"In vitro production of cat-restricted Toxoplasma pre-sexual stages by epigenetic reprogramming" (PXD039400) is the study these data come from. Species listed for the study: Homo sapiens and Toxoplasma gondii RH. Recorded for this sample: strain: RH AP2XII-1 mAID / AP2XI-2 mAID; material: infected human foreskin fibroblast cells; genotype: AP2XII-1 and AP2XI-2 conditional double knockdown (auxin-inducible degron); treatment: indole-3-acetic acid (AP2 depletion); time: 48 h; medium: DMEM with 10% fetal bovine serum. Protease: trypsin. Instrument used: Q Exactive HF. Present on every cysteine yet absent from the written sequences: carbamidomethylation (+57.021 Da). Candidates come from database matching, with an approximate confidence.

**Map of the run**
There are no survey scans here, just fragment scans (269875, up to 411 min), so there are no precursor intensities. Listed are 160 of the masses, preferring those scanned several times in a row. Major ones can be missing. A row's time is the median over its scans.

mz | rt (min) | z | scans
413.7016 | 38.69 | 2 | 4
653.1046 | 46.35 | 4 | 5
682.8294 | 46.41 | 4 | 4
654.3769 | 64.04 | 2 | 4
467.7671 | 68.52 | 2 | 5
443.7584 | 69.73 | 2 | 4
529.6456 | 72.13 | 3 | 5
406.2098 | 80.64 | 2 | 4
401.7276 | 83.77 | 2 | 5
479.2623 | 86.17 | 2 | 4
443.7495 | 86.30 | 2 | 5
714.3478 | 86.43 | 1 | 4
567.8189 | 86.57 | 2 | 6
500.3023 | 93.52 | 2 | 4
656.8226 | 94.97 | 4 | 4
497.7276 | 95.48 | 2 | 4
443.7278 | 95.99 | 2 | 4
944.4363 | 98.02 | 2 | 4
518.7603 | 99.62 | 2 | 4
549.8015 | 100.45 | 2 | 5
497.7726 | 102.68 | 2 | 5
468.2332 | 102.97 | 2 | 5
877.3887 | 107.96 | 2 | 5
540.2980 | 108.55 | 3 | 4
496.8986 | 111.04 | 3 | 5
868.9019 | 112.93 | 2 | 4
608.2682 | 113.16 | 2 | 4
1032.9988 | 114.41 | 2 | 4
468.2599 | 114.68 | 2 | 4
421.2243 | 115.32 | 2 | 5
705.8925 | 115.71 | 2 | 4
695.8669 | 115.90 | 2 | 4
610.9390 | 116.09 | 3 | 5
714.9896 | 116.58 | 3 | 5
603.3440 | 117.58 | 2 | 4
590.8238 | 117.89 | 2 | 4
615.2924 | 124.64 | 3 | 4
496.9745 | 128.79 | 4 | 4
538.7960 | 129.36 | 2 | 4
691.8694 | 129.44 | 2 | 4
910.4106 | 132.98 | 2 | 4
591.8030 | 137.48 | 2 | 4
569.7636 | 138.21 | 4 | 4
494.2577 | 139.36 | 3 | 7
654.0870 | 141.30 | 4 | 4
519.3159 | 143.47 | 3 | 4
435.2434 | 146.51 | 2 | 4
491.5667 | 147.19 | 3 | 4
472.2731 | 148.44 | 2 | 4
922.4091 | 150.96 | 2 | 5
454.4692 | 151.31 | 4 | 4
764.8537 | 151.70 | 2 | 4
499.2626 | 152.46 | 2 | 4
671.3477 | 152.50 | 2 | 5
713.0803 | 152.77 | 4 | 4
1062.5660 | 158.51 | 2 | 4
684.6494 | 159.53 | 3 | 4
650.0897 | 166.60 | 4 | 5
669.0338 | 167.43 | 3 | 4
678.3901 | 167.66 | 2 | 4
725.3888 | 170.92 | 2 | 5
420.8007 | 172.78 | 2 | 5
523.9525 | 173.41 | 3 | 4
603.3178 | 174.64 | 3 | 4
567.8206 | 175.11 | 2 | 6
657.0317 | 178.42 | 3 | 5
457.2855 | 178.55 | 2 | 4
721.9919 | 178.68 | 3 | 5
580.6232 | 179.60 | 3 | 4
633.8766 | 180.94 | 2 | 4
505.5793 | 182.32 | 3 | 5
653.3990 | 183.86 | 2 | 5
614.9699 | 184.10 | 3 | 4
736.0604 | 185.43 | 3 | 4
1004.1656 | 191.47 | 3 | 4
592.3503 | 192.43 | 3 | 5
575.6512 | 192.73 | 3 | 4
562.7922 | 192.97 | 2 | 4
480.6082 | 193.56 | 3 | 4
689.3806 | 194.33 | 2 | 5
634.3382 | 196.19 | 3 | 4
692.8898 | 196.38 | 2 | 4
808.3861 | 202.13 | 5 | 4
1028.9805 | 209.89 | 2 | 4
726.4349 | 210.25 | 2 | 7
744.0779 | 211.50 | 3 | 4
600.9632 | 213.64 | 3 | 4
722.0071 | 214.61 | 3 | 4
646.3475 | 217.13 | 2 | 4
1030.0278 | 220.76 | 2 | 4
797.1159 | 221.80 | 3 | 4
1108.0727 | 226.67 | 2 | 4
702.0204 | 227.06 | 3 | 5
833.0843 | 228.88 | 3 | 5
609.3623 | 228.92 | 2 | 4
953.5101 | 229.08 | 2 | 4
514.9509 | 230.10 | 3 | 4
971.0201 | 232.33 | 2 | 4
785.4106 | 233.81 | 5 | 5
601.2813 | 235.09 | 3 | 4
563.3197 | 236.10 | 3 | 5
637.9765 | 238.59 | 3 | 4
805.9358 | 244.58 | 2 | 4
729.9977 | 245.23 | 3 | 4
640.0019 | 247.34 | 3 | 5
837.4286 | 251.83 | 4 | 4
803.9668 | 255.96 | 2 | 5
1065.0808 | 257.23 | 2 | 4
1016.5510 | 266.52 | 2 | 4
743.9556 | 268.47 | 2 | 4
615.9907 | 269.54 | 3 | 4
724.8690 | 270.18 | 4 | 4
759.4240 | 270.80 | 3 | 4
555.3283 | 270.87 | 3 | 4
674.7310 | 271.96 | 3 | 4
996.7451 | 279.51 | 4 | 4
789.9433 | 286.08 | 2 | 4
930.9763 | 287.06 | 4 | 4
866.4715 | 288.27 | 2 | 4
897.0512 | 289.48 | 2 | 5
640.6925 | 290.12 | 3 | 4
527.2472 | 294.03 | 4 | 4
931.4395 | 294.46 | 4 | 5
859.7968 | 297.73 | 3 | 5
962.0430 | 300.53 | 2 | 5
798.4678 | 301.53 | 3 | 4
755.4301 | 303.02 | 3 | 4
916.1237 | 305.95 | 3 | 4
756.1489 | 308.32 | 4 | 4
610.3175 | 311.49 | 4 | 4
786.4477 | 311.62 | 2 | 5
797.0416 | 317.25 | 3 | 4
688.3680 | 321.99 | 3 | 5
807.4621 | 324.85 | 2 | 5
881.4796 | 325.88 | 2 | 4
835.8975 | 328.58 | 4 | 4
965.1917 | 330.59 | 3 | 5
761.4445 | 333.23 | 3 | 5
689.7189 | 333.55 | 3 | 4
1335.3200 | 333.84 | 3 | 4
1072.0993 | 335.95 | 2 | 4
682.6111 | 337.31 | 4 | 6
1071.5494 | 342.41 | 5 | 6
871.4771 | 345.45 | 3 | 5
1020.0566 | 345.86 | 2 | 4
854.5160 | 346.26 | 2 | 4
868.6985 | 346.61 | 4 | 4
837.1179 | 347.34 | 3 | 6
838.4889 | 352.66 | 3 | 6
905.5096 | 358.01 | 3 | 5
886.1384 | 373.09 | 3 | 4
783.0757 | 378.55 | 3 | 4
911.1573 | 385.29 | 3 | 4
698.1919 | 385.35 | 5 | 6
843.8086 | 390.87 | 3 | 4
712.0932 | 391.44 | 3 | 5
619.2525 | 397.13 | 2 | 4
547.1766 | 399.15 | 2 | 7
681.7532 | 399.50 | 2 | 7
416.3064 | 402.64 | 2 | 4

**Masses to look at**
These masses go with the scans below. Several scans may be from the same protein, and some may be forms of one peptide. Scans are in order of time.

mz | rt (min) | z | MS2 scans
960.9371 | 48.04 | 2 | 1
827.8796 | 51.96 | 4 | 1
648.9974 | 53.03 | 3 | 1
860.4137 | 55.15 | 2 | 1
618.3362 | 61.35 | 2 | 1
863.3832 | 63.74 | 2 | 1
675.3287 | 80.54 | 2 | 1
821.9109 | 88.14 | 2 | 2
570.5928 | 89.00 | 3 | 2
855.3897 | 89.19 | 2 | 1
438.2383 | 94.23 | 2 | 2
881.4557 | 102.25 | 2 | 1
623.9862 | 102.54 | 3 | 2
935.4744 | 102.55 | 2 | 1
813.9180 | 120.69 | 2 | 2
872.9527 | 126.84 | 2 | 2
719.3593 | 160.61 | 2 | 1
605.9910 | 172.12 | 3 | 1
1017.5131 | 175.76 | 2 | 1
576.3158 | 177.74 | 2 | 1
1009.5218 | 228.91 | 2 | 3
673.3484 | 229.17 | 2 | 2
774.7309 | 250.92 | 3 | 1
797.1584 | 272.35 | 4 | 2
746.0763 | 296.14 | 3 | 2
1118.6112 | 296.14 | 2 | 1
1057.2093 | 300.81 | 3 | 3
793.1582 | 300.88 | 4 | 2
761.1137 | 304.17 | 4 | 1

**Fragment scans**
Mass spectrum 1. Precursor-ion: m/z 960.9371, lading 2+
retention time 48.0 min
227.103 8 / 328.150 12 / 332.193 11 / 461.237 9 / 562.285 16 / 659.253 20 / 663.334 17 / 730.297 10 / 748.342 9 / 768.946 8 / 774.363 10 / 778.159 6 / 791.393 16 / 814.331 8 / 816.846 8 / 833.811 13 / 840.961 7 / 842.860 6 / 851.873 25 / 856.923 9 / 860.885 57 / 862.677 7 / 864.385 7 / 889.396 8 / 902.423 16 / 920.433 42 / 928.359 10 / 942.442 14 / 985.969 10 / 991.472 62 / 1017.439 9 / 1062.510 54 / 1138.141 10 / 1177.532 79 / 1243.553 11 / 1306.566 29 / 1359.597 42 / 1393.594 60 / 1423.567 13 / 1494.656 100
Leading candidate: VTPETSEDAAEQTTEGAGK
Confidence: near certain
Fragment annotation:
| m/z | ion |
|---|---|
| 332.193 | y4 |
| 461.237 | y5 |
| 562.285 | y6 |
| 663.334 | y7 |
| 791.393 | y8 |
| 920.433 | y9 |
| 991.472 | y10 |
| 1062.510 | y11 |
| 1177.532 | y12 |
| 1306.566 | y13 |
| 1393.594 | y14 |
| 1494.656 | y15 |
| 860.885 | y17(2+) |
| 1359.597 | b13 |
| 774.363 | y8-17 |
| 902.423 | y9-18 |
| 851.873 | y17-18(2+) |
| 227.103 | internal PE |
| 328.150 | internal TPE |
| 659.253 | internal PETSED |

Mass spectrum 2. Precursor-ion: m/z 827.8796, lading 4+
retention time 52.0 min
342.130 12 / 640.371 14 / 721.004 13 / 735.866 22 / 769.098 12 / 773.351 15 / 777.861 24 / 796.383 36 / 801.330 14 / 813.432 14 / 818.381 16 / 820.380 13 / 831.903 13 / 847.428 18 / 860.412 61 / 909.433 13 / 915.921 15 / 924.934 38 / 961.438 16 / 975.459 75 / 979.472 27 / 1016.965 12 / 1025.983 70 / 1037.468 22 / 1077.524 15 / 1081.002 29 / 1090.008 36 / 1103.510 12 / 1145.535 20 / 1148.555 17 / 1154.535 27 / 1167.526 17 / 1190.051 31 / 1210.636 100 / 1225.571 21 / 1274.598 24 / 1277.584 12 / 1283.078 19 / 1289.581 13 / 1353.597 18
Leading candidate: VTPETSEDAAEQTTEGAGKEEATETAGREEGK
Confidence: near certain
Fragment annotation:
| m/z | ion |
|---|---|
| 847.428 | y8 |
| 1077.524 | y10 |
| 1148.555 | y11 |
| 796.383 | y15(2+) |
| 831.903 | y16(2+) |
| 860.412 | y17(2+) |
| 924.934 | y18(2+) |
| 975.459 | y19(2+) |
| 1025.983 | y20(2+) |
| 1090.008 | y21(2+) |
| 1154.535 | y22(2+) |
| 1190.051 | y23(2+) |
| 1225.571 | y24(2+) |
| 1283.078 | y25(2+) |
| 961.438 | y28(3+) |
| 915.921 | y18-18(2+) |
| 1081.002 | y21-18(2+) |
| 1145.535 | y22-18(2+) |
| 1103.510 | precursor(3+) |

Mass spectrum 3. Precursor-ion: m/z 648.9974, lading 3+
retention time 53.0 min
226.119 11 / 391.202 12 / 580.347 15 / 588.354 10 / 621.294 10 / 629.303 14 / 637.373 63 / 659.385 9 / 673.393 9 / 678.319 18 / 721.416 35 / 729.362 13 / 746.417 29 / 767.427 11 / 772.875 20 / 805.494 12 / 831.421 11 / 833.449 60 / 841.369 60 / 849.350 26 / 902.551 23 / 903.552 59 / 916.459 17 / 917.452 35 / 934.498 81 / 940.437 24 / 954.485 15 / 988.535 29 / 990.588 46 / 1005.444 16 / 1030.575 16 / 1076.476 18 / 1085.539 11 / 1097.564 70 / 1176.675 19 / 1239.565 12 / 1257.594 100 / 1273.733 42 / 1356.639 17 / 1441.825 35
Leading candidate: LSTVSTVCYTSGTTSRPK
Confidence: near certain
Fragment annotation:
| m/z | ion |
|---|---|
| 588.354 | y5 |
| 746.417 | y7 |
| 833.449 | y8 |
| 934.498 | y9 |
| 1097.564 | y10 |
| 1257.594 | y11 |
| 629.303 | y11(2+) |
| 729.362 | y13(2+) |
| 772.875 | y14(2+) |
| 916.459 | y17(2+) |

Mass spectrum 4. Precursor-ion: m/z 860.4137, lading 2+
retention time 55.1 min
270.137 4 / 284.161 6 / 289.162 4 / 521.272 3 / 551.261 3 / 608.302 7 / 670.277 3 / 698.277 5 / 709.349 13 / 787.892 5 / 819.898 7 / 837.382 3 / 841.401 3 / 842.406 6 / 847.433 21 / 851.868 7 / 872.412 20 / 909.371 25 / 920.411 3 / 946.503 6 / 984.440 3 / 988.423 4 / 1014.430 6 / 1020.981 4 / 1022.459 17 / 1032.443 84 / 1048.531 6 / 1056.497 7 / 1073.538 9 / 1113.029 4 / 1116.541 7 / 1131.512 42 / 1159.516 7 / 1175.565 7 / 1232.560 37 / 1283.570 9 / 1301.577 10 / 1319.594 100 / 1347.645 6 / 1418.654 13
Against scan 3, this peptide measures about 225.16 Da lighter. Shifted by that mass: scan 3's y7 to 521.272 (y5 here), y8 to 608.302 (y6 here), y9 to 709.349 (y7 here), y10 to 872.412 (y8 here), y11 to 1032.443 (y9 here).
Leading candidate: LSTVSTVCYTSGTTSR
Confidence: near certain
Fragment annotation:
| m/z | ion |
|---|---|
| 521.272 | y5 |
| 608.302 | y6 |
| 709.349 | y7 |
| 872.412 | y8 |
| 1032.443 | y9 |
| 1131.512 | y10 |
| 1232.560 | y11 |
| 1319.594 | y12 |
| 1418.654 | y13 |
| 1014.430 | y9-18 |
| 1301.577 | y12-18 |
| 284.161 | b3-18 |

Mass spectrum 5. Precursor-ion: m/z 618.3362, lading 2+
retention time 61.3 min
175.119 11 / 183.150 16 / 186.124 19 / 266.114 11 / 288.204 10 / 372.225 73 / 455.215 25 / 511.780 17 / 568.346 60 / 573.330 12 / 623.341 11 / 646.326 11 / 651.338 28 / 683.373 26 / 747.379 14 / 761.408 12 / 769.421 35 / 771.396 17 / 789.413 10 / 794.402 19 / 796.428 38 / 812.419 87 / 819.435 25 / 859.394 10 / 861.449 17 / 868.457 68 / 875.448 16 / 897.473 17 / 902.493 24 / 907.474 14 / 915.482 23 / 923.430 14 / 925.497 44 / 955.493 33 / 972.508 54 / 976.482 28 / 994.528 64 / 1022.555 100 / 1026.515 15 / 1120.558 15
Leading candidate: NVPIEDPVPAGK
Confidence: near certain
Fragment annotation:
| m/z | ion |
|---|---|
| 372.225 | y4 |
| 568.346 | y6 |
| 683.373 | y7 |
| 812.419 | y8 |
| 925.497 | y9 |
| 1022.555 | y10 |
| 511.780 | y10(2+) |
| 794.402 | y8-18 |
| 186.124 | a2 |
| 455.215 | internal PIED |
| 651.338 | internal PIEDPV |

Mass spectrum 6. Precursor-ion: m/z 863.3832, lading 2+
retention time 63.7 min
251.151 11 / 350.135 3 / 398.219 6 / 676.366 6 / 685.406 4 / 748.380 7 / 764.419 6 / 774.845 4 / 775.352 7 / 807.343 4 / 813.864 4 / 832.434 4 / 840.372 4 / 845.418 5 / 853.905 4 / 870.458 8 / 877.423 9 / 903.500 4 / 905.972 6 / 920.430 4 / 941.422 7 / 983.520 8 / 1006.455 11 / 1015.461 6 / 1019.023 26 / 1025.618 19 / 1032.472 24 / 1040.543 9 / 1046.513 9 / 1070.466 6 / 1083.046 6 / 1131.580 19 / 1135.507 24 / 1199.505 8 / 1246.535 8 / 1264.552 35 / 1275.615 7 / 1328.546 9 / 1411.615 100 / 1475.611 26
Leading candidate: LHFEEETFQQDM(ox)R
Confidence: near certain
Fragment annotation:
| m/z | ion |
|---|---|
| 840.372 | y6 |
| 941.422 | y7 |
| 1070.466 | y8 |
| 1199.505 | y9 |
| 1328.546 | y10 |
| 1475.611 | y11 |
| 251.151 | b2 |
| 398.219 | b3 |
| 877.423 | y7-64 |
| 1135.507 | y9-64 |
| 1264.552 | y10-64 |
| 1411.615 | y11-64 |
| 1015.461 | b8-18 |

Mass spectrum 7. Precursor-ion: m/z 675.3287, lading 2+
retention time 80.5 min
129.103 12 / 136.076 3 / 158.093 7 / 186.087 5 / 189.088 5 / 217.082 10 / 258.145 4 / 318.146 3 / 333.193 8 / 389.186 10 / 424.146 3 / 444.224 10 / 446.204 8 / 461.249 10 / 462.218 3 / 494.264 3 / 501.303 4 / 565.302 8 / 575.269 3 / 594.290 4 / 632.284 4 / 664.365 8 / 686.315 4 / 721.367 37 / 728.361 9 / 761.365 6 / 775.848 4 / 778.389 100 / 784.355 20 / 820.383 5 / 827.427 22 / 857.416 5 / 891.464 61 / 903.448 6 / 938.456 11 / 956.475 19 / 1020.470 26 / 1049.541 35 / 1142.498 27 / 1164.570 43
Leading candidate: NADGTLGPYQWK
Confidence: near certain
Fragment annotation:
| m/z | ion |
|---|---|
| 333.193 | y2 |
| 461.249 | y3 |
| 721.367 | y5 |
| 778.389 | y6 |
| 1049.541 | y9 |
| 1164.570 | y10 |
| 186.087 | b2 |
| 129.103 | y1-18 |
| 444.224 | y3-17 |
| 761.365 | y6-17 |
| 158.093 | a2 |
| 318.146 | internal GPY |
| 446.204 | internal GPYQ |
| 136.076 | immonium Y |

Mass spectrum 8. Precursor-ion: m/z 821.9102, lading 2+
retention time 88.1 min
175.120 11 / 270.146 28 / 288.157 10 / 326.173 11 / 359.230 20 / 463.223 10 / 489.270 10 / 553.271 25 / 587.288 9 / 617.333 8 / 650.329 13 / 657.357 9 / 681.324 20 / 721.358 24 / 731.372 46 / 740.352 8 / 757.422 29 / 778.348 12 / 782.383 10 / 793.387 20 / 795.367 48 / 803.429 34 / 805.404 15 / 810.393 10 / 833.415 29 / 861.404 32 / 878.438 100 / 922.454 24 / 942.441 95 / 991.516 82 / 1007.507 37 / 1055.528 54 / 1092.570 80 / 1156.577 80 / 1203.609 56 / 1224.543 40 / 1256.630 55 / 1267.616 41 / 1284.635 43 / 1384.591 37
Leading candidate: STVAQTLFNQGM(ox)TTK
Confidence: near certain
Fragment annotation:
| m/z | ion |
|---|---|
| 553.271 | y5 |
| 681.324 | y6 |
| 795.367 | y7 |
| 942.441 | y8 |
| 1055.528 | y9 |
| 1156.577 | y10 |
| 1284.635 | y11 |
| 288.157 | b3 |
| 489.270 | y5-64 |
| 617.333 | y6-64 |
| 731.372 | y7-64 |
| 778.348 | y7-17 |
| 878.438 | y8-64 |
| 1092.570 | y10-64 |
| 1267.616 | y11-17 |
| 270.146 | b3-18 |

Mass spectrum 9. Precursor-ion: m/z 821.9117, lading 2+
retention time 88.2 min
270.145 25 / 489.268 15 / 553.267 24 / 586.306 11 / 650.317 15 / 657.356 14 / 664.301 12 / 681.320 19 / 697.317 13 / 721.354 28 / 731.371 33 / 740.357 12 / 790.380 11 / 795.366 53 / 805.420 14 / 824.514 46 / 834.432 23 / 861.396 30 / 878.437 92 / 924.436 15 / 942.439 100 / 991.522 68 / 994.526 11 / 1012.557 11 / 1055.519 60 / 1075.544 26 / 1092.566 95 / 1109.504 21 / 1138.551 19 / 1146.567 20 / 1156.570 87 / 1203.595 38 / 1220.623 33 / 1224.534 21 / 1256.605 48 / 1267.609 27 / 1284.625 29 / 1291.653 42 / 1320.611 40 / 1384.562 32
Same precursor as scan 8 and at about the same time. The peaks in common include scan 8's y5, y6, y7, y8, y9, y10 and y11.
Leading candidate: STVAQTLFNQGM(ox)TTK
Confidence: near certain
Fragment annotation:
| m/z | ion |
|---|---|
| 553.267 | y5 |
| 681.320 | y6 |
| 795.366 | y7 |
| 942.439 | y8 |
| 1055.519 | y9 |
| 1156.570 | y10 |
| 1284.625 | y11 |
| 489.268 | y5-64 |
| 664.301 | y6-17 |
| 731.371 | y7-64 |
| 878.437 | y8-64 |
| 924.436 | y8-18 |
| 991.522 | y9-64 |
| 1092.566 | y10-64 |
| 1138.551 | y10-18 |
| 1220.623 | y11-64 |
| 1267.609 | y11-17 |
| 270.145 | b3-18 |
Looks chimeric with: LPIDENQLALEM(ox)NK/2 at m/z 822.42, with y5 650.317, y6 721.354, b9 994.526, y11 1320.611

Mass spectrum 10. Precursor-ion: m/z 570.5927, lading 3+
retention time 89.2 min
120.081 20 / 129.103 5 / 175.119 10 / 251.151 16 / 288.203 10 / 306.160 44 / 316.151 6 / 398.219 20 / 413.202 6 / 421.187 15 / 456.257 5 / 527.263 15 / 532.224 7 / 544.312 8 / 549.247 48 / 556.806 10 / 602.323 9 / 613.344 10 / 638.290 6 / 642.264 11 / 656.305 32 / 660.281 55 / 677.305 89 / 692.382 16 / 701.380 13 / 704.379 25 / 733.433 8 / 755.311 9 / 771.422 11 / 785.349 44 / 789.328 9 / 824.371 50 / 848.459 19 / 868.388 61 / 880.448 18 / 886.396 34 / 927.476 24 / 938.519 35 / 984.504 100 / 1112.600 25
Against scan 6, this peptide measures about 16.00 Da lighter. The peaks in common include that scan's b2 and b3. Moved by the same mass: that scan's y6 to 824.371.
Leading candidate: LHFEEETFQQDMR
Confidence: near certain
Fragment annotation:
| m/z | ion |
|---|---|
| 175.119 | y1 |
| 306.160 | y2 |
| 421.187 | y3 |
| 549.247 | y4 |
| 677.305 | y5 |
| 824.371 | y6 |
| 251.151 | b2 |
| 398.219 | b3 |
| 527.263 | b4 |
| 656.305 | b5 |
| 785.349 | b6 |
| 886.396 | b7 |
| 532.224 | y4-17 |
| 660.281 | y5-17 |
| 638.290 | b5-18 |
| 868.388 | b7-18 |
| 120.081 | immonium F |

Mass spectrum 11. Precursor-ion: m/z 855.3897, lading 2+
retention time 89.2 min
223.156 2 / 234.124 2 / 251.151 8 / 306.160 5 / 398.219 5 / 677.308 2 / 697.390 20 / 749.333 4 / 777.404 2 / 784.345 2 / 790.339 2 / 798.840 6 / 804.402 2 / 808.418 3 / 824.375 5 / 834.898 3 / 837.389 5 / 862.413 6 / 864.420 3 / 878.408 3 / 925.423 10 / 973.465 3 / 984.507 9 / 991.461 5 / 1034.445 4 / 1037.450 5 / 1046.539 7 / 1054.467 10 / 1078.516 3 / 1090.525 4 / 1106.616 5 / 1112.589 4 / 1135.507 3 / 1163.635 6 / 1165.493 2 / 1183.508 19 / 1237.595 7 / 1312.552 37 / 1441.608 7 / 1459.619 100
Same neutral mass as scan 10, at another charge and at about the same time. Shared peaks include that scan's b2, b3, y2, y5 and y6.
Leading candidate: LHFEEETFQQDMR
Confidence: near certain
Fragment annotation:
| m/z | ion |
|---|---|
| 306.160 | y2 |
| 677.308 | y5 |
| 824.375 | y6 |
| 925.423 | y7 |
| 1054.467 | y8 |
| 1183.508 | y9 |
| 1312.552 | y10 |
| 1459.619 | y11 |
| 798.840 | y12(2+) |
| 251.151 | b2 |
| 398.219 | b3 |
| 1165.493 | y9-18 |
| 1441.608 | y11-18 |
| 223.156 | a2 |

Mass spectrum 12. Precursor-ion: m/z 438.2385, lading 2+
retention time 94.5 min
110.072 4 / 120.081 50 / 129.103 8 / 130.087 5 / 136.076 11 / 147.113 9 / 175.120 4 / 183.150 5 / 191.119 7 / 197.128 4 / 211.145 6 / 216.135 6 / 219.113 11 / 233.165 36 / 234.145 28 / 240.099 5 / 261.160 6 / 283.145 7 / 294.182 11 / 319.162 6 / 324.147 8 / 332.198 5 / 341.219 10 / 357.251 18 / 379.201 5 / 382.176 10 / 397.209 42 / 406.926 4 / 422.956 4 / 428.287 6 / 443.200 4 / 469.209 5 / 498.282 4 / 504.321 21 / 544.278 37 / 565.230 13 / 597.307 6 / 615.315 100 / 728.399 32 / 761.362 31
Leading candidate: FLAFYSK
Confidence: near certain
Fragment annotation:
| m/z | ion |
|---|---|
| 147.113 | y1 |
| 234.145 | y2 |
| 397.209 | y3 |
| 544.278 | y4 |
| 615.315 | y5 |
| 728.399 | y6 |
| 261.160 | b2 |
| 332.198 | b3 |
| 129.103 | y1-18 |
| 130.087 | y1-17 |
| 216.135 | y2-18 |
| 379.201 | y3-18 |
| 597.307 | y5-18 |
| 233.165 | a2 |
| 191.119 | internal AF-28 |
| 219.113 | internal AF |
| 382.176 | internal AFY |
| 469.209 | internal AFYS |
| 120.081 | immonium F |
| 136.076 | immonium Y |

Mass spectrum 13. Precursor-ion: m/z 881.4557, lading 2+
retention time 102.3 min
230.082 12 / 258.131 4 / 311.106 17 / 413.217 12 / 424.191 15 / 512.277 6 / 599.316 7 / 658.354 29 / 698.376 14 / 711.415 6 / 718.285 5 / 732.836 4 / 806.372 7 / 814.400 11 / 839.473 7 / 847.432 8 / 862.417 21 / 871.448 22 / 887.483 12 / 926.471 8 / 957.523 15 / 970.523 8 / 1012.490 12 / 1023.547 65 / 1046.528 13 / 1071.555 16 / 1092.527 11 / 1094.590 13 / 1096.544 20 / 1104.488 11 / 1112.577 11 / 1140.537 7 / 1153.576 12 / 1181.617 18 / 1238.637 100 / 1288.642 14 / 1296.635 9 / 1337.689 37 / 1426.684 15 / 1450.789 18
Leading candidate: YM(ox)LVGSAPLDVSVHEK via the M+1 peak
Confidence: near certain
Fragment annotation:
| m/z | ion |
|---|---|
| 413.217 | y3 |
| 512.277 | y4 |
| 599.316 | y5 |
| 698.376 | y6 |
| 1023.547 | y9 |
| 1094.590 | y10 |
| 1181.617 | y11 |
| 1238.637 | y12 |
| 1450.789 | y14 |
| 311.106 | b2 |
| 424.191 | b3 |

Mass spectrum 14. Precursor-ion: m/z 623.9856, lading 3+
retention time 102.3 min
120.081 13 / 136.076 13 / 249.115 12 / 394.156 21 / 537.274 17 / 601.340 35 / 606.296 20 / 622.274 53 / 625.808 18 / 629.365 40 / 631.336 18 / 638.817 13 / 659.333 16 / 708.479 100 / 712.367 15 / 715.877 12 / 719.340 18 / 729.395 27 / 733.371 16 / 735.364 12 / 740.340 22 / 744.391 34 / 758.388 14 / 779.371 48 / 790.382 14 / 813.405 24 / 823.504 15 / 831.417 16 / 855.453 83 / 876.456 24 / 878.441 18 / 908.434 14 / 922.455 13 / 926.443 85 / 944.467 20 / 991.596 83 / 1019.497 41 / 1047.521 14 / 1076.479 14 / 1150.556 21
Leading candidate: DKSTVAQTLFNQGMTTK
Confidence: very likely
Fragment annotation:
| m/z | ion |
|---|---|
| 537.274 | y5 |
| 779.371 | y7 |
| 926.443 | y8 |
| 831.417 | b8 |
| 908.434 | y8-18 |
| 625.808 | y11-18(2+) |
| 712.367 | b7-18 |
| 813.405 | b8-18 |
| 120.081 | immonium F |

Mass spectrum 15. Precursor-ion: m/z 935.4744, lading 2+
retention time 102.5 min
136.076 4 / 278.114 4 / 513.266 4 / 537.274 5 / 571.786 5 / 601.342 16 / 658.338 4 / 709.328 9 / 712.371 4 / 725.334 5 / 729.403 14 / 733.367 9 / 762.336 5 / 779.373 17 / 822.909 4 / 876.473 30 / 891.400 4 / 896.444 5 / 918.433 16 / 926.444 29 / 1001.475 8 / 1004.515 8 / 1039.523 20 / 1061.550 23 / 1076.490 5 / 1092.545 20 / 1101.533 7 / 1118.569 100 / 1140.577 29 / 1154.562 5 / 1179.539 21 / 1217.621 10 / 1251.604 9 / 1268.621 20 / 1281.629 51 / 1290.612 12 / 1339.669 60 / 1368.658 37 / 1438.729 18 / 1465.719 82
Same neutral mass as scan 14, at another charge and at about the same time. The peaks in common include that scan's y5, y7 and y8.
Leading candidate: DKSTVAQTLFNQGMTTK
Confidence: near certain
Fragment annotation:
| m/z | ion |
|---|---|
| 537.274 | y5 |
| 779.373 | y7 |
| 926.444 | y8 |
| 1039.523 | y9 |
| 1140.577 | y10 |
| 1268.621 | y11 |
| 1339.669 | y12 |
| 1438.729 | y13 |
| 762.336 | y7-17 |
| 1251.604 | y11-17 |
| 513.266 | b5-18 |
| 712.371 | b7-18 |
| 658.338 | b12-18(2+) |

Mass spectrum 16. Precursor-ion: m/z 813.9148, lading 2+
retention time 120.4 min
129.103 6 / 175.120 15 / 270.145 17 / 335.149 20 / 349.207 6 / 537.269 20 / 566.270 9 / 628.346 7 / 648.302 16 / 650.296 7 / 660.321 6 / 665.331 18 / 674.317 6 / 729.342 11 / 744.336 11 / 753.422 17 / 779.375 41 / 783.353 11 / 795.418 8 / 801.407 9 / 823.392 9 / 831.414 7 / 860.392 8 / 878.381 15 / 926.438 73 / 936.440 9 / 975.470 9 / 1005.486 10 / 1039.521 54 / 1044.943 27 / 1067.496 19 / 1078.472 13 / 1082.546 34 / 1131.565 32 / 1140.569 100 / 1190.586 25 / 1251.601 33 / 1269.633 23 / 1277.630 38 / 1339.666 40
Against scan 8, this peptide measures about 15.99 Da lighter. Shifted by that mass: scan 8's y5 to 537.269, y6 to 665.331, y7 to 779.375, y8 to 926.438, y9 to 1039.521.
Leading candidate: STVAQTLFNQGMTTK
Confidence: near certain
Fragment annotation:
| m/z | ion |
|---|---|
| 349.207 | y3 |
| 537.269 | y5 |
| 665.331 | y6 |
| 779.375 | y7 |
| 926.438 | y8 |
| 1039.521 | y9 |
| 1140.569 | y10 |
| 1339.666 | y12 |
| 129.103 | y1-18 |
| 648.302 | y6-17 |
| 1251.601 | y11-17 |
| 270.145 | b3-18 |

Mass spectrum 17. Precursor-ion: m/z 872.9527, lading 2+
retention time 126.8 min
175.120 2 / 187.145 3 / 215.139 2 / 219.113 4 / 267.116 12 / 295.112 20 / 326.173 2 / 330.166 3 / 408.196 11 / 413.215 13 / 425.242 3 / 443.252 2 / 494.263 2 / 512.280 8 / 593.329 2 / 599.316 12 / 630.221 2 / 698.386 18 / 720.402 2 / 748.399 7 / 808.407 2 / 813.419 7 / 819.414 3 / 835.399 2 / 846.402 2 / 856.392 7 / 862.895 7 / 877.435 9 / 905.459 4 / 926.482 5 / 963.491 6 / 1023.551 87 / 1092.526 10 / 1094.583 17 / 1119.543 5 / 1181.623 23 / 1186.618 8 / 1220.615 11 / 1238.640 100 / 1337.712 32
Leading candidate: YMLVGSAPLDVSVHEK
Confidence: near certain
Fragment annotation:
| m/z | ion |
|---|---|
| 413.215 | y3 |
| 512.280 | y4 |
| 599.316 | y5 |
| 698.386 | y6 |
| 813.419 | y7 |
| 1023.551 | y9 |
| 1094.583 | y10 |
| 1181.623 | y11 |
| 1238.640 | y12 |
| 1337.712 | y13 |
| 295.112 | b2 |
| 408.196 | b3 |
| 819.414 | b8 |
| 267.116 | a2 |
| 326.173 | internal PLD |
| 425.242 | internal PLDV |

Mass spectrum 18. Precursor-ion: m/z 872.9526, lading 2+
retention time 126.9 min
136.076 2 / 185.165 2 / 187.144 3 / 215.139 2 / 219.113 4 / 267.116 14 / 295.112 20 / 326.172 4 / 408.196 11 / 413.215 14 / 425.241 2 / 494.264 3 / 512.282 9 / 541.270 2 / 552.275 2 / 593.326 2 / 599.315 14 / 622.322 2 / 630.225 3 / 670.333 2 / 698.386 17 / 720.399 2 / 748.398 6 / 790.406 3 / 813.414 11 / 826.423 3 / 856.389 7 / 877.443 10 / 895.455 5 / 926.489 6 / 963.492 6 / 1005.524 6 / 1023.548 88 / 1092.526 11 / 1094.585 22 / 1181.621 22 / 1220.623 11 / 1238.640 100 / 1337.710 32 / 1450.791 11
The same precursor as scan 17 and at about the same time. The peaks in common include that scan's y5, y6, y7, y9, y10, y11, y12 and y13.
Leading candidate: YMLVGSAPLDVSVHEK
Confidence: near certain
Fragment annotation:
| m/z | ion |
|---|---|
| 413.215 | y3 |
| 512.282 | y4 |
| 599.315 | y5 |
| 698.386 | y6 |
| 813.414 | y7 |
| 926.489 | y8 |
| 1023.548 | y9 |
| 1094.585 | y10 |
| 1181.621 | y11 |
| 1238.640 | y12 |
| 1337.710 | y13 |
| 1450.791 | y14 |
| 295.112 | b2 |
| 408.196 | b3 |
| 1220.623 | y12-18 |
| 267.116 | a2 |
| 326.172 | internal PLD |
| 425.241 | internal PLDV |
| 136.076 | immonium Y |

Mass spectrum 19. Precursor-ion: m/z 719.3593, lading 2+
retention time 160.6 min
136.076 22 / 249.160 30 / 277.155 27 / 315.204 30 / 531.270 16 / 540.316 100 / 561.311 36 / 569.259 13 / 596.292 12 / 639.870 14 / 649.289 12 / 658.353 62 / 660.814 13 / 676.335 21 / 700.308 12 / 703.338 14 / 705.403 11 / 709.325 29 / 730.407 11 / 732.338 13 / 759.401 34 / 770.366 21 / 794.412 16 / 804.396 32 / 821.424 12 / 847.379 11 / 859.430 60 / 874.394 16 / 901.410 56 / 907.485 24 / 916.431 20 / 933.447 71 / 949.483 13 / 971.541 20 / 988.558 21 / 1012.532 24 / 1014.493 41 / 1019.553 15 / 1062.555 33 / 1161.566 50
Leading candidate: YLFLMDDPGAPAK
Confidence: near certain
Fragment annotation:
| m/z | ion |
|---|---|
| 315.204 | y3 |
| 540.316 | y6 |
| 770.366 | y8 |
| 901.410 | y9 |
| 1014.493 | y10 |
| 1161.566 | y11 |
| 277.155 | b2 |
| 249.160 | a2 |
| 136.076 | immonium Y |

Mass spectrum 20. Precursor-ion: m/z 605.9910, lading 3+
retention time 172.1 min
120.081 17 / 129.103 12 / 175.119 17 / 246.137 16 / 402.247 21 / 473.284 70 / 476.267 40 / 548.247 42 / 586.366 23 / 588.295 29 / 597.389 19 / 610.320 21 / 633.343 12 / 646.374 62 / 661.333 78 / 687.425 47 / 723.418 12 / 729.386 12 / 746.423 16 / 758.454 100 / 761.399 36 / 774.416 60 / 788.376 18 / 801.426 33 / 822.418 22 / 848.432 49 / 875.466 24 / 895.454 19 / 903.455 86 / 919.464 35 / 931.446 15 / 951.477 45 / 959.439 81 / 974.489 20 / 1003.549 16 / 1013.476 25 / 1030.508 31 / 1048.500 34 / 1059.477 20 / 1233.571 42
Leading candidate: GVLM(ox)SHGNFVATIAGAVR
Confidence: very likely
Fragment annotation:
| m/z | ion |
|---|---|
| 175.119 | y1 |
| 402.247 | y4 |
| 473.284 | y5 |
| 586.366 | y6 |
| 758.454 | y8 |
| 959.439 | b9 |
| 129.103 | a2 |
| 931.446 | a9 |
| 120.081 | immonium F |

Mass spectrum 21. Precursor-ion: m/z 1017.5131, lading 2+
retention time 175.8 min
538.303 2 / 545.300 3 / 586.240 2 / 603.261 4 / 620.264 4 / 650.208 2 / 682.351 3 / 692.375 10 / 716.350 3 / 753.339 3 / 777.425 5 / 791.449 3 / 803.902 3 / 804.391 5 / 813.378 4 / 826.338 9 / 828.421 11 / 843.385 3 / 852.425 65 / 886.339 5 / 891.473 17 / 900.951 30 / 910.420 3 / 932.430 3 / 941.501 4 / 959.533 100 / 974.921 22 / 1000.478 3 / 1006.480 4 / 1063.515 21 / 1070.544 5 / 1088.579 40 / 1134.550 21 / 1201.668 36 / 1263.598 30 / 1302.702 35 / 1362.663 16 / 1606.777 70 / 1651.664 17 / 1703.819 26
Leading candidate: LLDDM(ox)QTLEPAVFSSVPR
Confidence: very likely
Fragment annotation:
| m/z | ion |
|---|---|
| 545.300 | y5 |
| 692.375 | y6 |
| 791.449 | y7 |
| 959.533 | y9 |
| 1088.579 | y10 |
| 1201.668 | y11 |
| 1302.702 | y12 |
| 1070.544 | y10-18 |
Looks chimeric with: FSPPPFVEAGDNPASIAYR/2 at m/z 1018.00, with y7 777.425, y8 891.473, y10 1063.515, y12 1263.598, y13 1362.663

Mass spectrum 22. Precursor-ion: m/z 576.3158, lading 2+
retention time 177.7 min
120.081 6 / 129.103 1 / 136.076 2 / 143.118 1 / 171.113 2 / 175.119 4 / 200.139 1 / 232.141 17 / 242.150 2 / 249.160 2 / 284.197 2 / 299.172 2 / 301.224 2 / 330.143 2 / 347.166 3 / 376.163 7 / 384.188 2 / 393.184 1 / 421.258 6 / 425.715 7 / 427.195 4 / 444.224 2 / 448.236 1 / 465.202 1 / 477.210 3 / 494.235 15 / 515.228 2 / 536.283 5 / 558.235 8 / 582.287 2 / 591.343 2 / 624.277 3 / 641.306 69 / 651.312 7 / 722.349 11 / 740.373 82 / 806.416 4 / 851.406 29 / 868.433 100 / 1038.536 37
Leading candidate: LGIQVFTW(diox)R
Confidence: very likely
Fragment annotation:
| m/z | ion |
|---|---|
| 175.119 | y1 |
| 393.184 | y2 |
| 494.235 | y3 |
| 641.306 | y4 |
| 740.373 | y5 |
| 868.433 | y6 |
| 1038.536 | y8 |
| 171.113 | b2 |
| 284.197 | b3 |
| 376.163 | y2-17 |
| 477.210 | y3-17 |
| 624.277 | y4-17 |
| 851.406 | y6-17 |
| 425.715 | y6-18(2+) |
| 143.118 | a2 |
| 242.150 | internal IQ |
| 299.172 | internal GIQ |
| 120.081 | immonium F |

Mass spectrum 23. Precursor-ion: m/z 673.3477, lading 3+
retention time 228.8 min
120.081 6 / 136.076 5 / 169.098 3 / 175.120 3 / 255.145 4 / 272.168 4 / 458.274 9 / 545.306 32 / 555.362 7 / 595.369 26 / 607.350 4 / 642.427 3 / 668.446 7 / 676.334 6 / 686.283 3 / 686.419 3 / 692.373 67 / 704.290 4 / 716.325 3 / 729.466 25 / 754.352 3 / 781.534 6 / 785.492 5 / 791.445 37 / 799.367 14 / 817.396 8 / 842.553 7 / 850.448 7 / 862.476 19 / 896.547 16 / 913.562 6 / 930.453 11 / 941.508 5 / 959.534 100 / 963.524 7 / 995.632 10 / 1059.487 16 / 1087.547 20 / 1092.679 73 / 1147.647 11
Compared with scan 21, the neutral mass is about 15.99 Da lighter. The peaks in common include that scan's y5, y6, y7 and y9.
Leading candidate: LLDDMQTLEPAVFSSVPR
Confidence: near certain
Fragment annotation:
| m/z | ion |
|---|---|
| 175.120 | y1 |
| 272.168 | y2 |
| 458.274 | y4 |
| 545.306 | y5 |
| 692.373 | y6 |
| 791.445 | y7 |
| 862.476 | y8 |
| 959.534 | y9 |
| 716.325 | b6 |
| 930.453 | b8 |
| 1059.487 | b9 |
| 255.145 | y2-17 |
| 941.508 | y9-18 |
| 799.367 | b7-18 |
| 169.098 | internal PA |
| 120.081 | immonium F |

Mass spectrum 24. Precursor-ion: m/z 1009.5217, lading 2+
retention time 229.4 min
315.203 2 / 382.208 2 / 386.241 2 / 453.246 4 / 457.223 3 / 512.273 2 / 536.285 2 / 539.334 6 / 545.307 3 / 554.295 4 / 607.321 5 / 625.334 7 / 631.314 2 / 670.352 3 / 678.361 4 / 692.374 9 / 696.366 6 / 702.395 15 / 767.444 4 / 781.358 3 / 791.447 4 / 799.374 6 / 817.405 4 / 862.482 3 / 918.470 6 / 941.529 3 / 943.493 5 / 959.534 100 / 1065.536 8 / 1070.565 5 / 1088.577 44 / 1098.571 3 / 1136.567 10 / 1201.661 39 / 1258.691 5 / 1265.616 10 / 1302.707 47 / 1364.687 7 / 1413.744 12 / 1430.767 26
The same neutral mass as scan 23, in a different charge state. The peaks in common include scan 23's y5, y6, y7, y8 and y9.
Leading candidate: LLDDMQTLEPAVFSSVPR
Confidence: near certain
Fragment annotation:
| m/z | ion |
|---|---|
| 545.307 | y5 |
| 692.374 | y6 |
| 791.447 | y7 |
| 862.482 | y8 |
| 959.534 | y9 |
| 1088.577 | y10 |
| 1201.661 | y11 |
| 1302.707 | y12 |
| 1430.767 | y13 |
| 941.529 | y9-18 |
| 1070.565 | y10-18 |
| 1413.744 | y13-17 |
| 799.374 | b7-18 |

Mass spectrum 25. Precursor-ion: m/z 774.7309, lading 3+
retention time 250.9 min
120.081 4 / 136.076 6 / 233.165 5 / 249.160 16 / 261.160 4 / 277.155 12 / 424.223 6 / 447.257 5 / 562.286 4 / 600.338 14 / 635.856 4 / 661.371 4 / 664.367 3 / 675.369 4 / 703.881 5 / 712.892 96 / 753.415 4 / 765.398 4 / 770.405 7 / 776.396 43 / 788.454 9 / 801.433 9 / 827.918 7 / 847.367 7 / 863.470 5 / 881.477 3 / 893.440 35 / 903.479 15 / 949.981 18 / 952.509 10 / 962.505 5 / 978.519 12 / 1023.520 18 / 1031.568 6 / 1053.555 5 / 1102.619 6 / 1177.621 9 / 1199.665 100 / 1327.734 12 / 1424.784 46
Relative to scan 19, the neutral mass is about 884.47 Da heavier. The peaks in common include that scan's b2. Moved by the same mass: scan 19's y3 to 1199.665 (y11 here), y6 to 1424.784 (y14 here).
Leading candidate: YLFLMDDPGAPAKDLLDQATK
Confidence: near certain
Fragment annotation:
| m/z | ion |
|---|---|
| 447.257 | y4 |
| 562.286 | y5 |
| 675.369 | y6 |
| 788.454 | y7 |
| 903.479 | y8 |
| 1031.568 | y9 |
| 1102.619 | y10 |
| 1199.665 | y11 |
| 600.338 | y11(2+) |
| 635.856 | y12(2+) |
| 1327.734 | y13 |
| 664.367 | y13(2+) |
| 1424.784 | y14 |
| 712.892 | y14(2+) |
| 770.405 | y15(2+) |
| 827.918 | y16(2+) |
| 893.440 | y17(2+) |
| 949.981 | y18(2+) |
| 1023.520 | y19(2+) |
| 277.155 | b2 |
| 424.223 | b3 |
| 703.881 | y14-18(2+) |
| 249.160 | a2 |
| 233.165 | internal LF-28 |
| 261.160 | internal LF |
| 120.081 | immonium F |
| 136.076 | immonium Y |

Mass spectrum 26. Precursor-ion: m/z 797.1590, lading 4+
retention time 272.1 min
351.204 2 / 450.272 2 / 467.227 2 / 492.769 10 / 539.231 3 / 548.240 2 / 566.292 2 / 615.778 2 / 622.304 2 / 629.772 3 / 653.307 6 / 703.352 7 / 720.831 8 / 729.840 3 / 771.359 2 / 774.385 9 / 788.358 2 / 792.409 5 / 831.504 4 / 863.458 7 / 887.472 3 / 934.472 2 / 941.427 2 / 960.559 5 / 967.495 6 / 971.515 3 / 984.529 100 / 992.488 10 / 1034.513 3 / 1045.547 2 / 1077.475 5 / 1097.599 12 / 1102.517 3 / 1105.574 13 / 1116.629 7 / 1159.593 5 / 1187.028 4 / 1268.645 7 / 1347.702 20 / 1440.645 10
Leading candidate: GPLTVPSM(ox)ALHPEDTYLSYLPLAHVYER
Confidence: very likely
Fragment annotation:
| m/z | ion |
|---|---|
| 467.227 | y3 |
| 566.292 | y4 |
| 703.352 | y5 |
| 774.385 | y6 |
| 887.472 | y7 |
| 984.529 | y8 |
| 492.769 | y8(2+) |
| 1097.599 | y9 |
| 1347.702 | y11 |
| 967.495 | y8-17 |
| 351.204 | b4-18 |
| 450.272 | b5-18 |
| 653.307 | internal PSM(ox)ALH |

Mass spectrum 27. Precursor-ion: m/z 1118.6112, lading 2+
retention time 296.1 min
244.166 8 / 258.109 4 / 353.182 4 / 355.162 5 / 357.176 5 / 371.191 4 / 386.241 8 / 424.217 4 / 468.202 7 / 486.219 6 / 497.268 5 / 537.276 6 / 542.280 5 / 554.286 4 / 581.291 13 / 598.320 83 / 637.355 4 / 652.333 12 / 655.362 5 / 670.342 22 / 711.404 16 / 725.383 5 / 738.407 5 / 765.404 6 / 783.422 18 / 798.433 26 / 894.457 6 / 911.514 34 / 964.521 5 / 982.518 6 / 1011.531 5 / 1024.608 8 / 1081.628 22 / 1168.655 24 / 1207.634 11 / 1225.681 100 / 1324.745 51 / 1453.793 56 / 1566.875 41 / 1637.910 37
Leading candidate: EVEQLALEVGSGILSLPDAAPK
Confidence: near certain
Fragment annotation:
| m/z | ion |
|---|---|
| 244.166 | y2 |
| 386.241 | y4 |
| 598.320 | y6 |
| 711.404 | y7 |
| 798.433 | y8 |
| 911.514 | y9 |
| 1024.608 | y10 |
| 1081.628 | y11 |
| 1168.655 | y12 |
| 1225.681 | y13 |
| 1324.745 | y14 |
| 1453.793 | y15 |
| 1566.875 | y16 |
| 1637.910 | y17 |
| 486.219 | b4 |
| 670.342 | b6 |
| 783.422 | b7 |
| 1011.531 | b9 |
| 468.202 | b4-18 |
| 581.291 | b5-18 |
| 652.333 | b6-18 |
| 894.457 | b8-18 |
| 258.109 | internal EQ |
| 353.182 | internal EQL-18 |
| 355.162 | internal PDAA |
| 357.176 | internal VEQ |
| 371.191 | internal EQL |

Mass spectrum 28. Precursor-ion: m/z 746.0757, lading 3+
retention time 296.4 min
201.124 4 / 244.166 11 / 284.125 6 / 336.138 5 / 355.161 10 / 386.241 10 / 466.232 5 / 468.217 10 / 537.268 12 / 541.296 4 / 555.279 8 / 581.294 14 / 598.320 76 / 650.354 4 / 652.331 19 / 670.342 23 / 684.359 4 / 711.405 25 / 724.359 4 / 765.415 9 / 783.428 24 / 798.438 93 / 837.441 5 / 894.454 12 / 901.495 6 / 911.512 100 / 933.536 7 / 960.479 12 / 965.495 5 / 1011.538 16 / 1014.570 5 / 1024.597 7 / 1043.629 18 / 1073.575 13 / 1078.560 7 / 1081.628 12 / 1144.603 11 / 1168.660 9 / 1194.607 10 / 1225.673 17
Same neutral mass as scan 27, in a different charge state and at about the same time. The peaks in common include scan 27's y4, y6, y7, y8, y10, y11, y12 and y13.
Leading candidate: EVEQLALEVGSGILSLPDAAPK
Confidence: near certain
Fragment annotation:
| m/z | ion |
|---|---|
| 244.166 | y2 |
| 386.241 | y4 |
| 598.320 | y6 |
| 711.405 | y7 |
| 798.438 | y8 |
| 1024.597 | y10 |
| 1081.628 | y11 |
| 1168.660 | y12 |
| 1225.673 | y13 |
| 670.342 | b6 |
| 783.428 | b7 |
| 1011.538 | b9 |
| 581.294 | b5-18 |
| 652.331 | b6-18 |
| 765.415 | b7-18 |
| 894.454 | b8-18 |
| 1194.607 | b12-18 |
| 201.124 | a2 |
| 284.125 | internal PDA |
| 355.161 | internal PDAA |

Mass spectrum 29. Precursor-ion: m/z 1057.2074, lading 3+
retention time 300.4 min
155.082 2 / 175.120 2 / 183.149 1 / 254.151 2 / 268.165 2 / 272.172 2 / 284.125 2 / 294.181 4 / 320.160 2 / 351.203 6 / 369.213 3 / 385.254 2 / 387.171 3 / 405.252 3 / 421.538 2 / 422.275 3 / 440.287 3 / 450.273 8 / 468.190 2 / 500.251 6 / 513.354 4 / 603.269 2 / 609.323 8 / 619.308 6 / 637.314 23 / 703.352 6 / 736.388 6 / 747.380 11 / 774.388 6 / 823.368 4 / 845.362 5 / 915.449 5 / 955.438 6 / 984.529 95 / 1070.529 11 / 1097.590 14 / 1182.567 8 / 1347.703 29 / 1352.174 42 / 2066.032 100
Relative to scan 26, this peptide measures about 16.01 Da lighter. Recurring here: scan 26's y5, y6, y8, y9 and y11.
Leading candidate: GPLTVPSMALHPEDTYLSYLPLAHVYER
Confidence: very likely
Fragment annotation:
| m/z | ion |
|---|---|
| 175.120 | y1 |
| 703.352 | y5 |
| 774.388 | y6 |
| 984.529 | y8 |
| 1097.590 | y9 |
| 1347.703 | y11 |
| 2066.032 | y17 |
| 155.082 | b2 |
| 268.165 | b3 |
| 369.213 | b4 |
| 1352.174 | b25(2+) |
| 351.203 | b4-18 |
| 450.273 | b5-18 |
| 387.171 | internal PSMA |
| 500.251 | internal PSMAL |
| 637.314 | internal PSMALH |

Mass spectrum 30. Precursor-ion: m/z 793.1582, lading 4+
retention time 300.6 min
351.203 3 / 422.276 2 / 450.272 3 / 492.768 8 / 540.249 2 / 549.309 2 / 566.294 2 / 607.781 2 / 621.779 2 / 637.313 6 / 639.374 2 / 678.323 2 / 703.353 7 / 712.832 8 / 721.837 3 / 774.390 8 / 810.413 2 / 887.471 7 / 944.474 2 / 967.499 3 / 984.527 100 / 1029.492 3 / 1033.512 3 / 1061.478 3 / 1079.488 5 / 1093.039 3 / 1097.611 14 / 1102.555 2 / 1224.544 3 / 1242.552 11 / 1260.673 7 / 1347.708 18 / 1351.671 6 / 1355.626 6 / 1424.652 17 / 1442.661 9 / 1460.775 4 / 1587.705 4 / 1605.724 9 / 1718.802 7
Same neutral mass as scan 29, at another charge and at about the same time. Recurring here: that scan's y5, y6, y8, y9 and y11.
Leading candidate: GPLTVPSMALHPEDTYLSYLPLAHVYER
Confidence: very likely
Fragment annotation:
| m/z | ion |
|---|---|
| 566.294 | y4 |
| 703.353 | y5 |
| 774.390 | y6 |
| 887.471 | y7 |
| 984.527 | y8 |
| 492.768 | y8(2+) |
| 1097.611 | y9 |
| 549.309 | y9(2+) |
| 1260.673 | y10 |
| 1347.708 | y11 |
| 1033.512 | y17(2+) |
| 1351.671 | y23(2+) |
| 967.499 | y8-17 |
| 1093.039 | y18-18(2+) |
| 351.203 | b4-18 |
| 450.272 | b5-18 |
| 637.313 | internal PSMALH |

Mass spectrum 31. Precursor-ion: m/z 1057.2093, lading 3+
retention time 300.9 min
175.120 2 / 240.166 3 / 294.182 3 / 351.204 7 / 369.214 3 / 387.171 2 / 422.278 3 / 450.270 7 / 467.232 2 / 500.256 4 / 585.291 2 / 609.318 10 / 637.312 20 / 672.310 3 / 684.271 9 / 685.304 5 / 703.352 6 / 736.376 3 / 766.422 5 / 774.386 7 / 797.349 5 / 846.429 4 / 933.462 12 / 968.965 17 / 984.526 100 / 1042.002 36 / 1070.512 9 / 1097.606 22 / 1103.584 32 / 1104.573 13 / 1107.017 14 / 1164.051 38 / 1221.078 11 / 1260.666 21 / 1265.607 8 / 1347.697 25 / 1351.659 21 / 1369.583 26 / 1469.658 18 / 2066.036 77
Same neutral mass as scan 30, at another charge and at about the same time. Recurring here: scan 30's y5, y6, y8, y9, y10, y11 and y23(2+).
Leading candidate: GPLTVPSMALHPEDTYLSYLPLAHVYER
Confidence: very likely
Fragment annotation:
| m/z | ion |
|---|---|
| 175.120 | y1 |
| 467.232 | y3 |
| 703.352 | y5 |
| 774.386 | y6 |
| 984.526 | y8 |
| 1097.606 | y9 |
| 1260.666 | y10 |
| 1347.697 | y11 |
| 2066.036 | y17 |
| 1351.659 | y23(2+) |
| 369.214 | b4 |
| 1104.573 | b11 |
| 351.204 | b4-18 |
| 450.270 | b5-18 |
| 240.166 | a3 |
| 387.171 | internal PSMA |
| 500.256 | internal PSMAL |
| 637.312 | internal PSMALH |

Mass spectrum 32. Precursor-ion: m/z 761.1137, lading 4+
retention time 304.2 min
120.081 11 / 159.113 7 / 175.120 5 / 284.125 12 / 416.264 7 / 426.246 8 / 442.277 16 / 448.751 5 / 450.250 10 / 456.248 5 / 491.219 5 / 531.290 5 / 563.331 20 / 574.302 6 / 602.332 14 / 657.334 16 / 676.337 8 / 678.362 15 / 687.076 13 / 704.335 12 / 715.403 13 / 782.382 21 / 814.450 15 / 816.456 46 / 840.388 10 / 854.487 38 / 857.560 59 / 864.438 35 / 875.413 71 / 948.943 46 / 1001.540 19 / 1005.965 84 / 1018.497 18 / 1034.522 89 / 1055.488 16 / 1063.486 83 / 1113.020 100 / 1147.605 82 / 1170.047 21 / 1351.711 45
Leading candidate: SVFSPDAIVDNFADRPCQSAWDLFQR
Confidence: very likely
Fragment annotation:
| m/z | ion |
|---|---|
| 175.120 | y1 |
| 450.250 | y3 |
| 563.331 | y4 |
| 678.362 | y5 |
| 864.438 | y6 |
| 782.382 | y12(2+) |
| 875.413 | y14(2+) |
| 948.943 | y15(2+) |
| 1005.965 | y16(2+) |
| 1063.486 | y17(2+) |
| 1113.020 | y18(2+) |
| 704.335 | b7 |
| 159.113 | a2 |
| 676.337 | a7 |
| 284.125 | internal PDA |
| 120.081 | immonium F |

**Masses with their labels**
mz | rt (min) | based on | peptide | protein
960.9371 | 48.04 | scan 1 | VTPETSEDAAEQTTEGAGK | Long-chain fatty acid CoA ligase, putative (V4YTZ2)
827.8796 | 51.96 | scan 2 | VTPETSEDAAEQTTEGAGKEEATETAGREEGK | Long-chain fatty acid CoA ligase, putative (V4YTZ2)
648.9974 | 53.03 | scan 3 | LSTVSTVCYTSGTTSRPK | Long-chain fatty acid CoA ligase, putative (V4YTZ2)
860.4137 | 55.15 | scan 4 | LSTVSTVCYTSGTTSR | Long-chain fatty acid CoA ligase, putative (V4YTZ2)
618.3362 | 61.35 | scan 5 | NVPIEDPVPAGK | Long-chain fatty acid CoA ligase, putative (V4YTZ2)
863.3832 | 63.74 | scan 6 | LHFEEETFQQDM(ox)R | Long-chain fatty acid CoA ligase, putative (V4YTZ2)
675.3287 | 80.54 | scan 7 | NADGTLGPYQWK | Long-chain fatty acid CoA ligase, putative (V4YTZ2)
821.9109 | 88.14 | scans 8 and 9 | STVAQTLFNQGM(ox)TTK | Long-chain fatty acid CoA ligase, putative (V4YTZ2)
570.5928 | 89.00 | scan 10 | LHFEEETFQQDMR | Long-chain fatty acid CoA ligase, putative (V4YTZ2)
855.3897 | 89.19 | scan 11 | LHFEEETFQQDMR | Long-chain fatty acid CoA ligase, putative (V4YTZ2)
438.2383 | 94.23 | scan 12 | FLAFYSK | Long-chain fatty acid CoA ligase, putative (V4YTZ2)
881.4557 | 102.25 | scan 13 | YM(ox)LVGSAPLDVSVHEK via the M+1 peak | Long-chain fatty acid CoA ligase, putative (V4YTZ2)
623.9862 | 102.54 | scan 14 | DKSTVAQTLFNQGMTTK | Long-chain fatty acid CoA ligase, putative (V4YTZ2)
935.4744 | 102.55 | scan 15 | DKSTVAQTLFNQGMTTK | Long-chain fatty acid CoA ligase, putative (V4YTZ2)
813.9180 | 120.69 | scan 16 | STVAQTLFNQGMTTK | Long-chain fatty acid CoA ligase, putative (V4YTZ2)
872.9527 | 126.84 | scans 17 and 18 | YMLVGSAPLDVSVHEK | Long-chain fatty acid CoA ligase, putative (V4YTZ2)
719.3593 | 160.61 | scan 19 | YLFLMDDPGAPAK | Long-chain fatty acid CoA ligase, putative (V4YTZ2)
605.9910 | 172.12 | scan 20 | GVLM(ox)SHGNFVATIAGAVR | Long-chain fatty acid CoA ligase, putative (V4YTZ2)
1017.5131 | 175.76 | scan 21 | LLDDM(ox)QTLEPAVFSSVPR | Long-chain fatty acid CoA ligase, putative (V4YTZ2)
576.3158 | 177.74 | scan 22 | LGIQVFTW(diox)R | Long-chain fatty acid CoA ligase, putative (V4YTZ2)
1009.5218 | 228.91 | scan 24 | LLDDMQTLEPAVFSSVPR | Long-chain fatty acid CoA ligase, putative (V4YTZ2)
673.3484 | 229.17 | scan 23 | LLDDMQTLEPAVFSSVPR | Long-chain fatty acid CoA ligase, putative (V4YTZ2)
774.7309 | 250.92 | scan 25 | YLFLMDDPGAPAKDLLDQATK | Long-chain fatty acid CoA ligase, putative (V4YTZ2)
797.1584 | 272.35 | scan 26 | GPLTVPSM(ox)ALHPEDTYLSYLPLAHVYER | Long-chain fatty acid CoA ligase, putative (V4YTZ2)
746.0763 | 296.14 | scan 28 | EVEQLALEVGSGILSLPDAAPK | Long-chain fatty acid CoA ligase, putative (V4YTZ2)
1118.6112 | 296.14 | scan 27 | EVEQLALEVGSGILSLPDAAPK | Long-chain fatty acid CoA ligase, putative (V4YTZ2)
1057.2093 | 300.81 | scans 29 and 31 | GPLTVPSMALHPEDTYLSYLPLAHVYER | Long-chain fatty acid CoA ligase, putative (V4YTZ2)
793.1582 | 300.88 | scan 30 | GPLTVPSMALHPEDTYLSYLPLAHVYER | Long-chain fatty acid CoA ligase, putative (V4YTZ2)
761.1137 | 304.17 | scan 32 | SVFSPDAIVDNFADRPCQSAWDLFQR | Long-chain fatty acid CoA ligase, putative (V4YTZ2)

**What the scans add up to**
- Scans 1, 2, 3, 4, 5, 6, 7, 8, 9, 10, 11, 12, 13, 14, 15, 16, 17, 18, 19, 20, 21, 22, 23, 24, 25, 26, 27, 28, 29, 30, 31 and 32: 19 peptides of Long-chain fatty acid CoA ligase, putative (BN1205_103635, V4YTZ2, Toxoplasma gondii). These scans cover residues 13-24, 32-57, 74-85, 89-130, 207-238, 260-289, 310-373, 396-413, 428-444 and 477-492 of its 758 residues.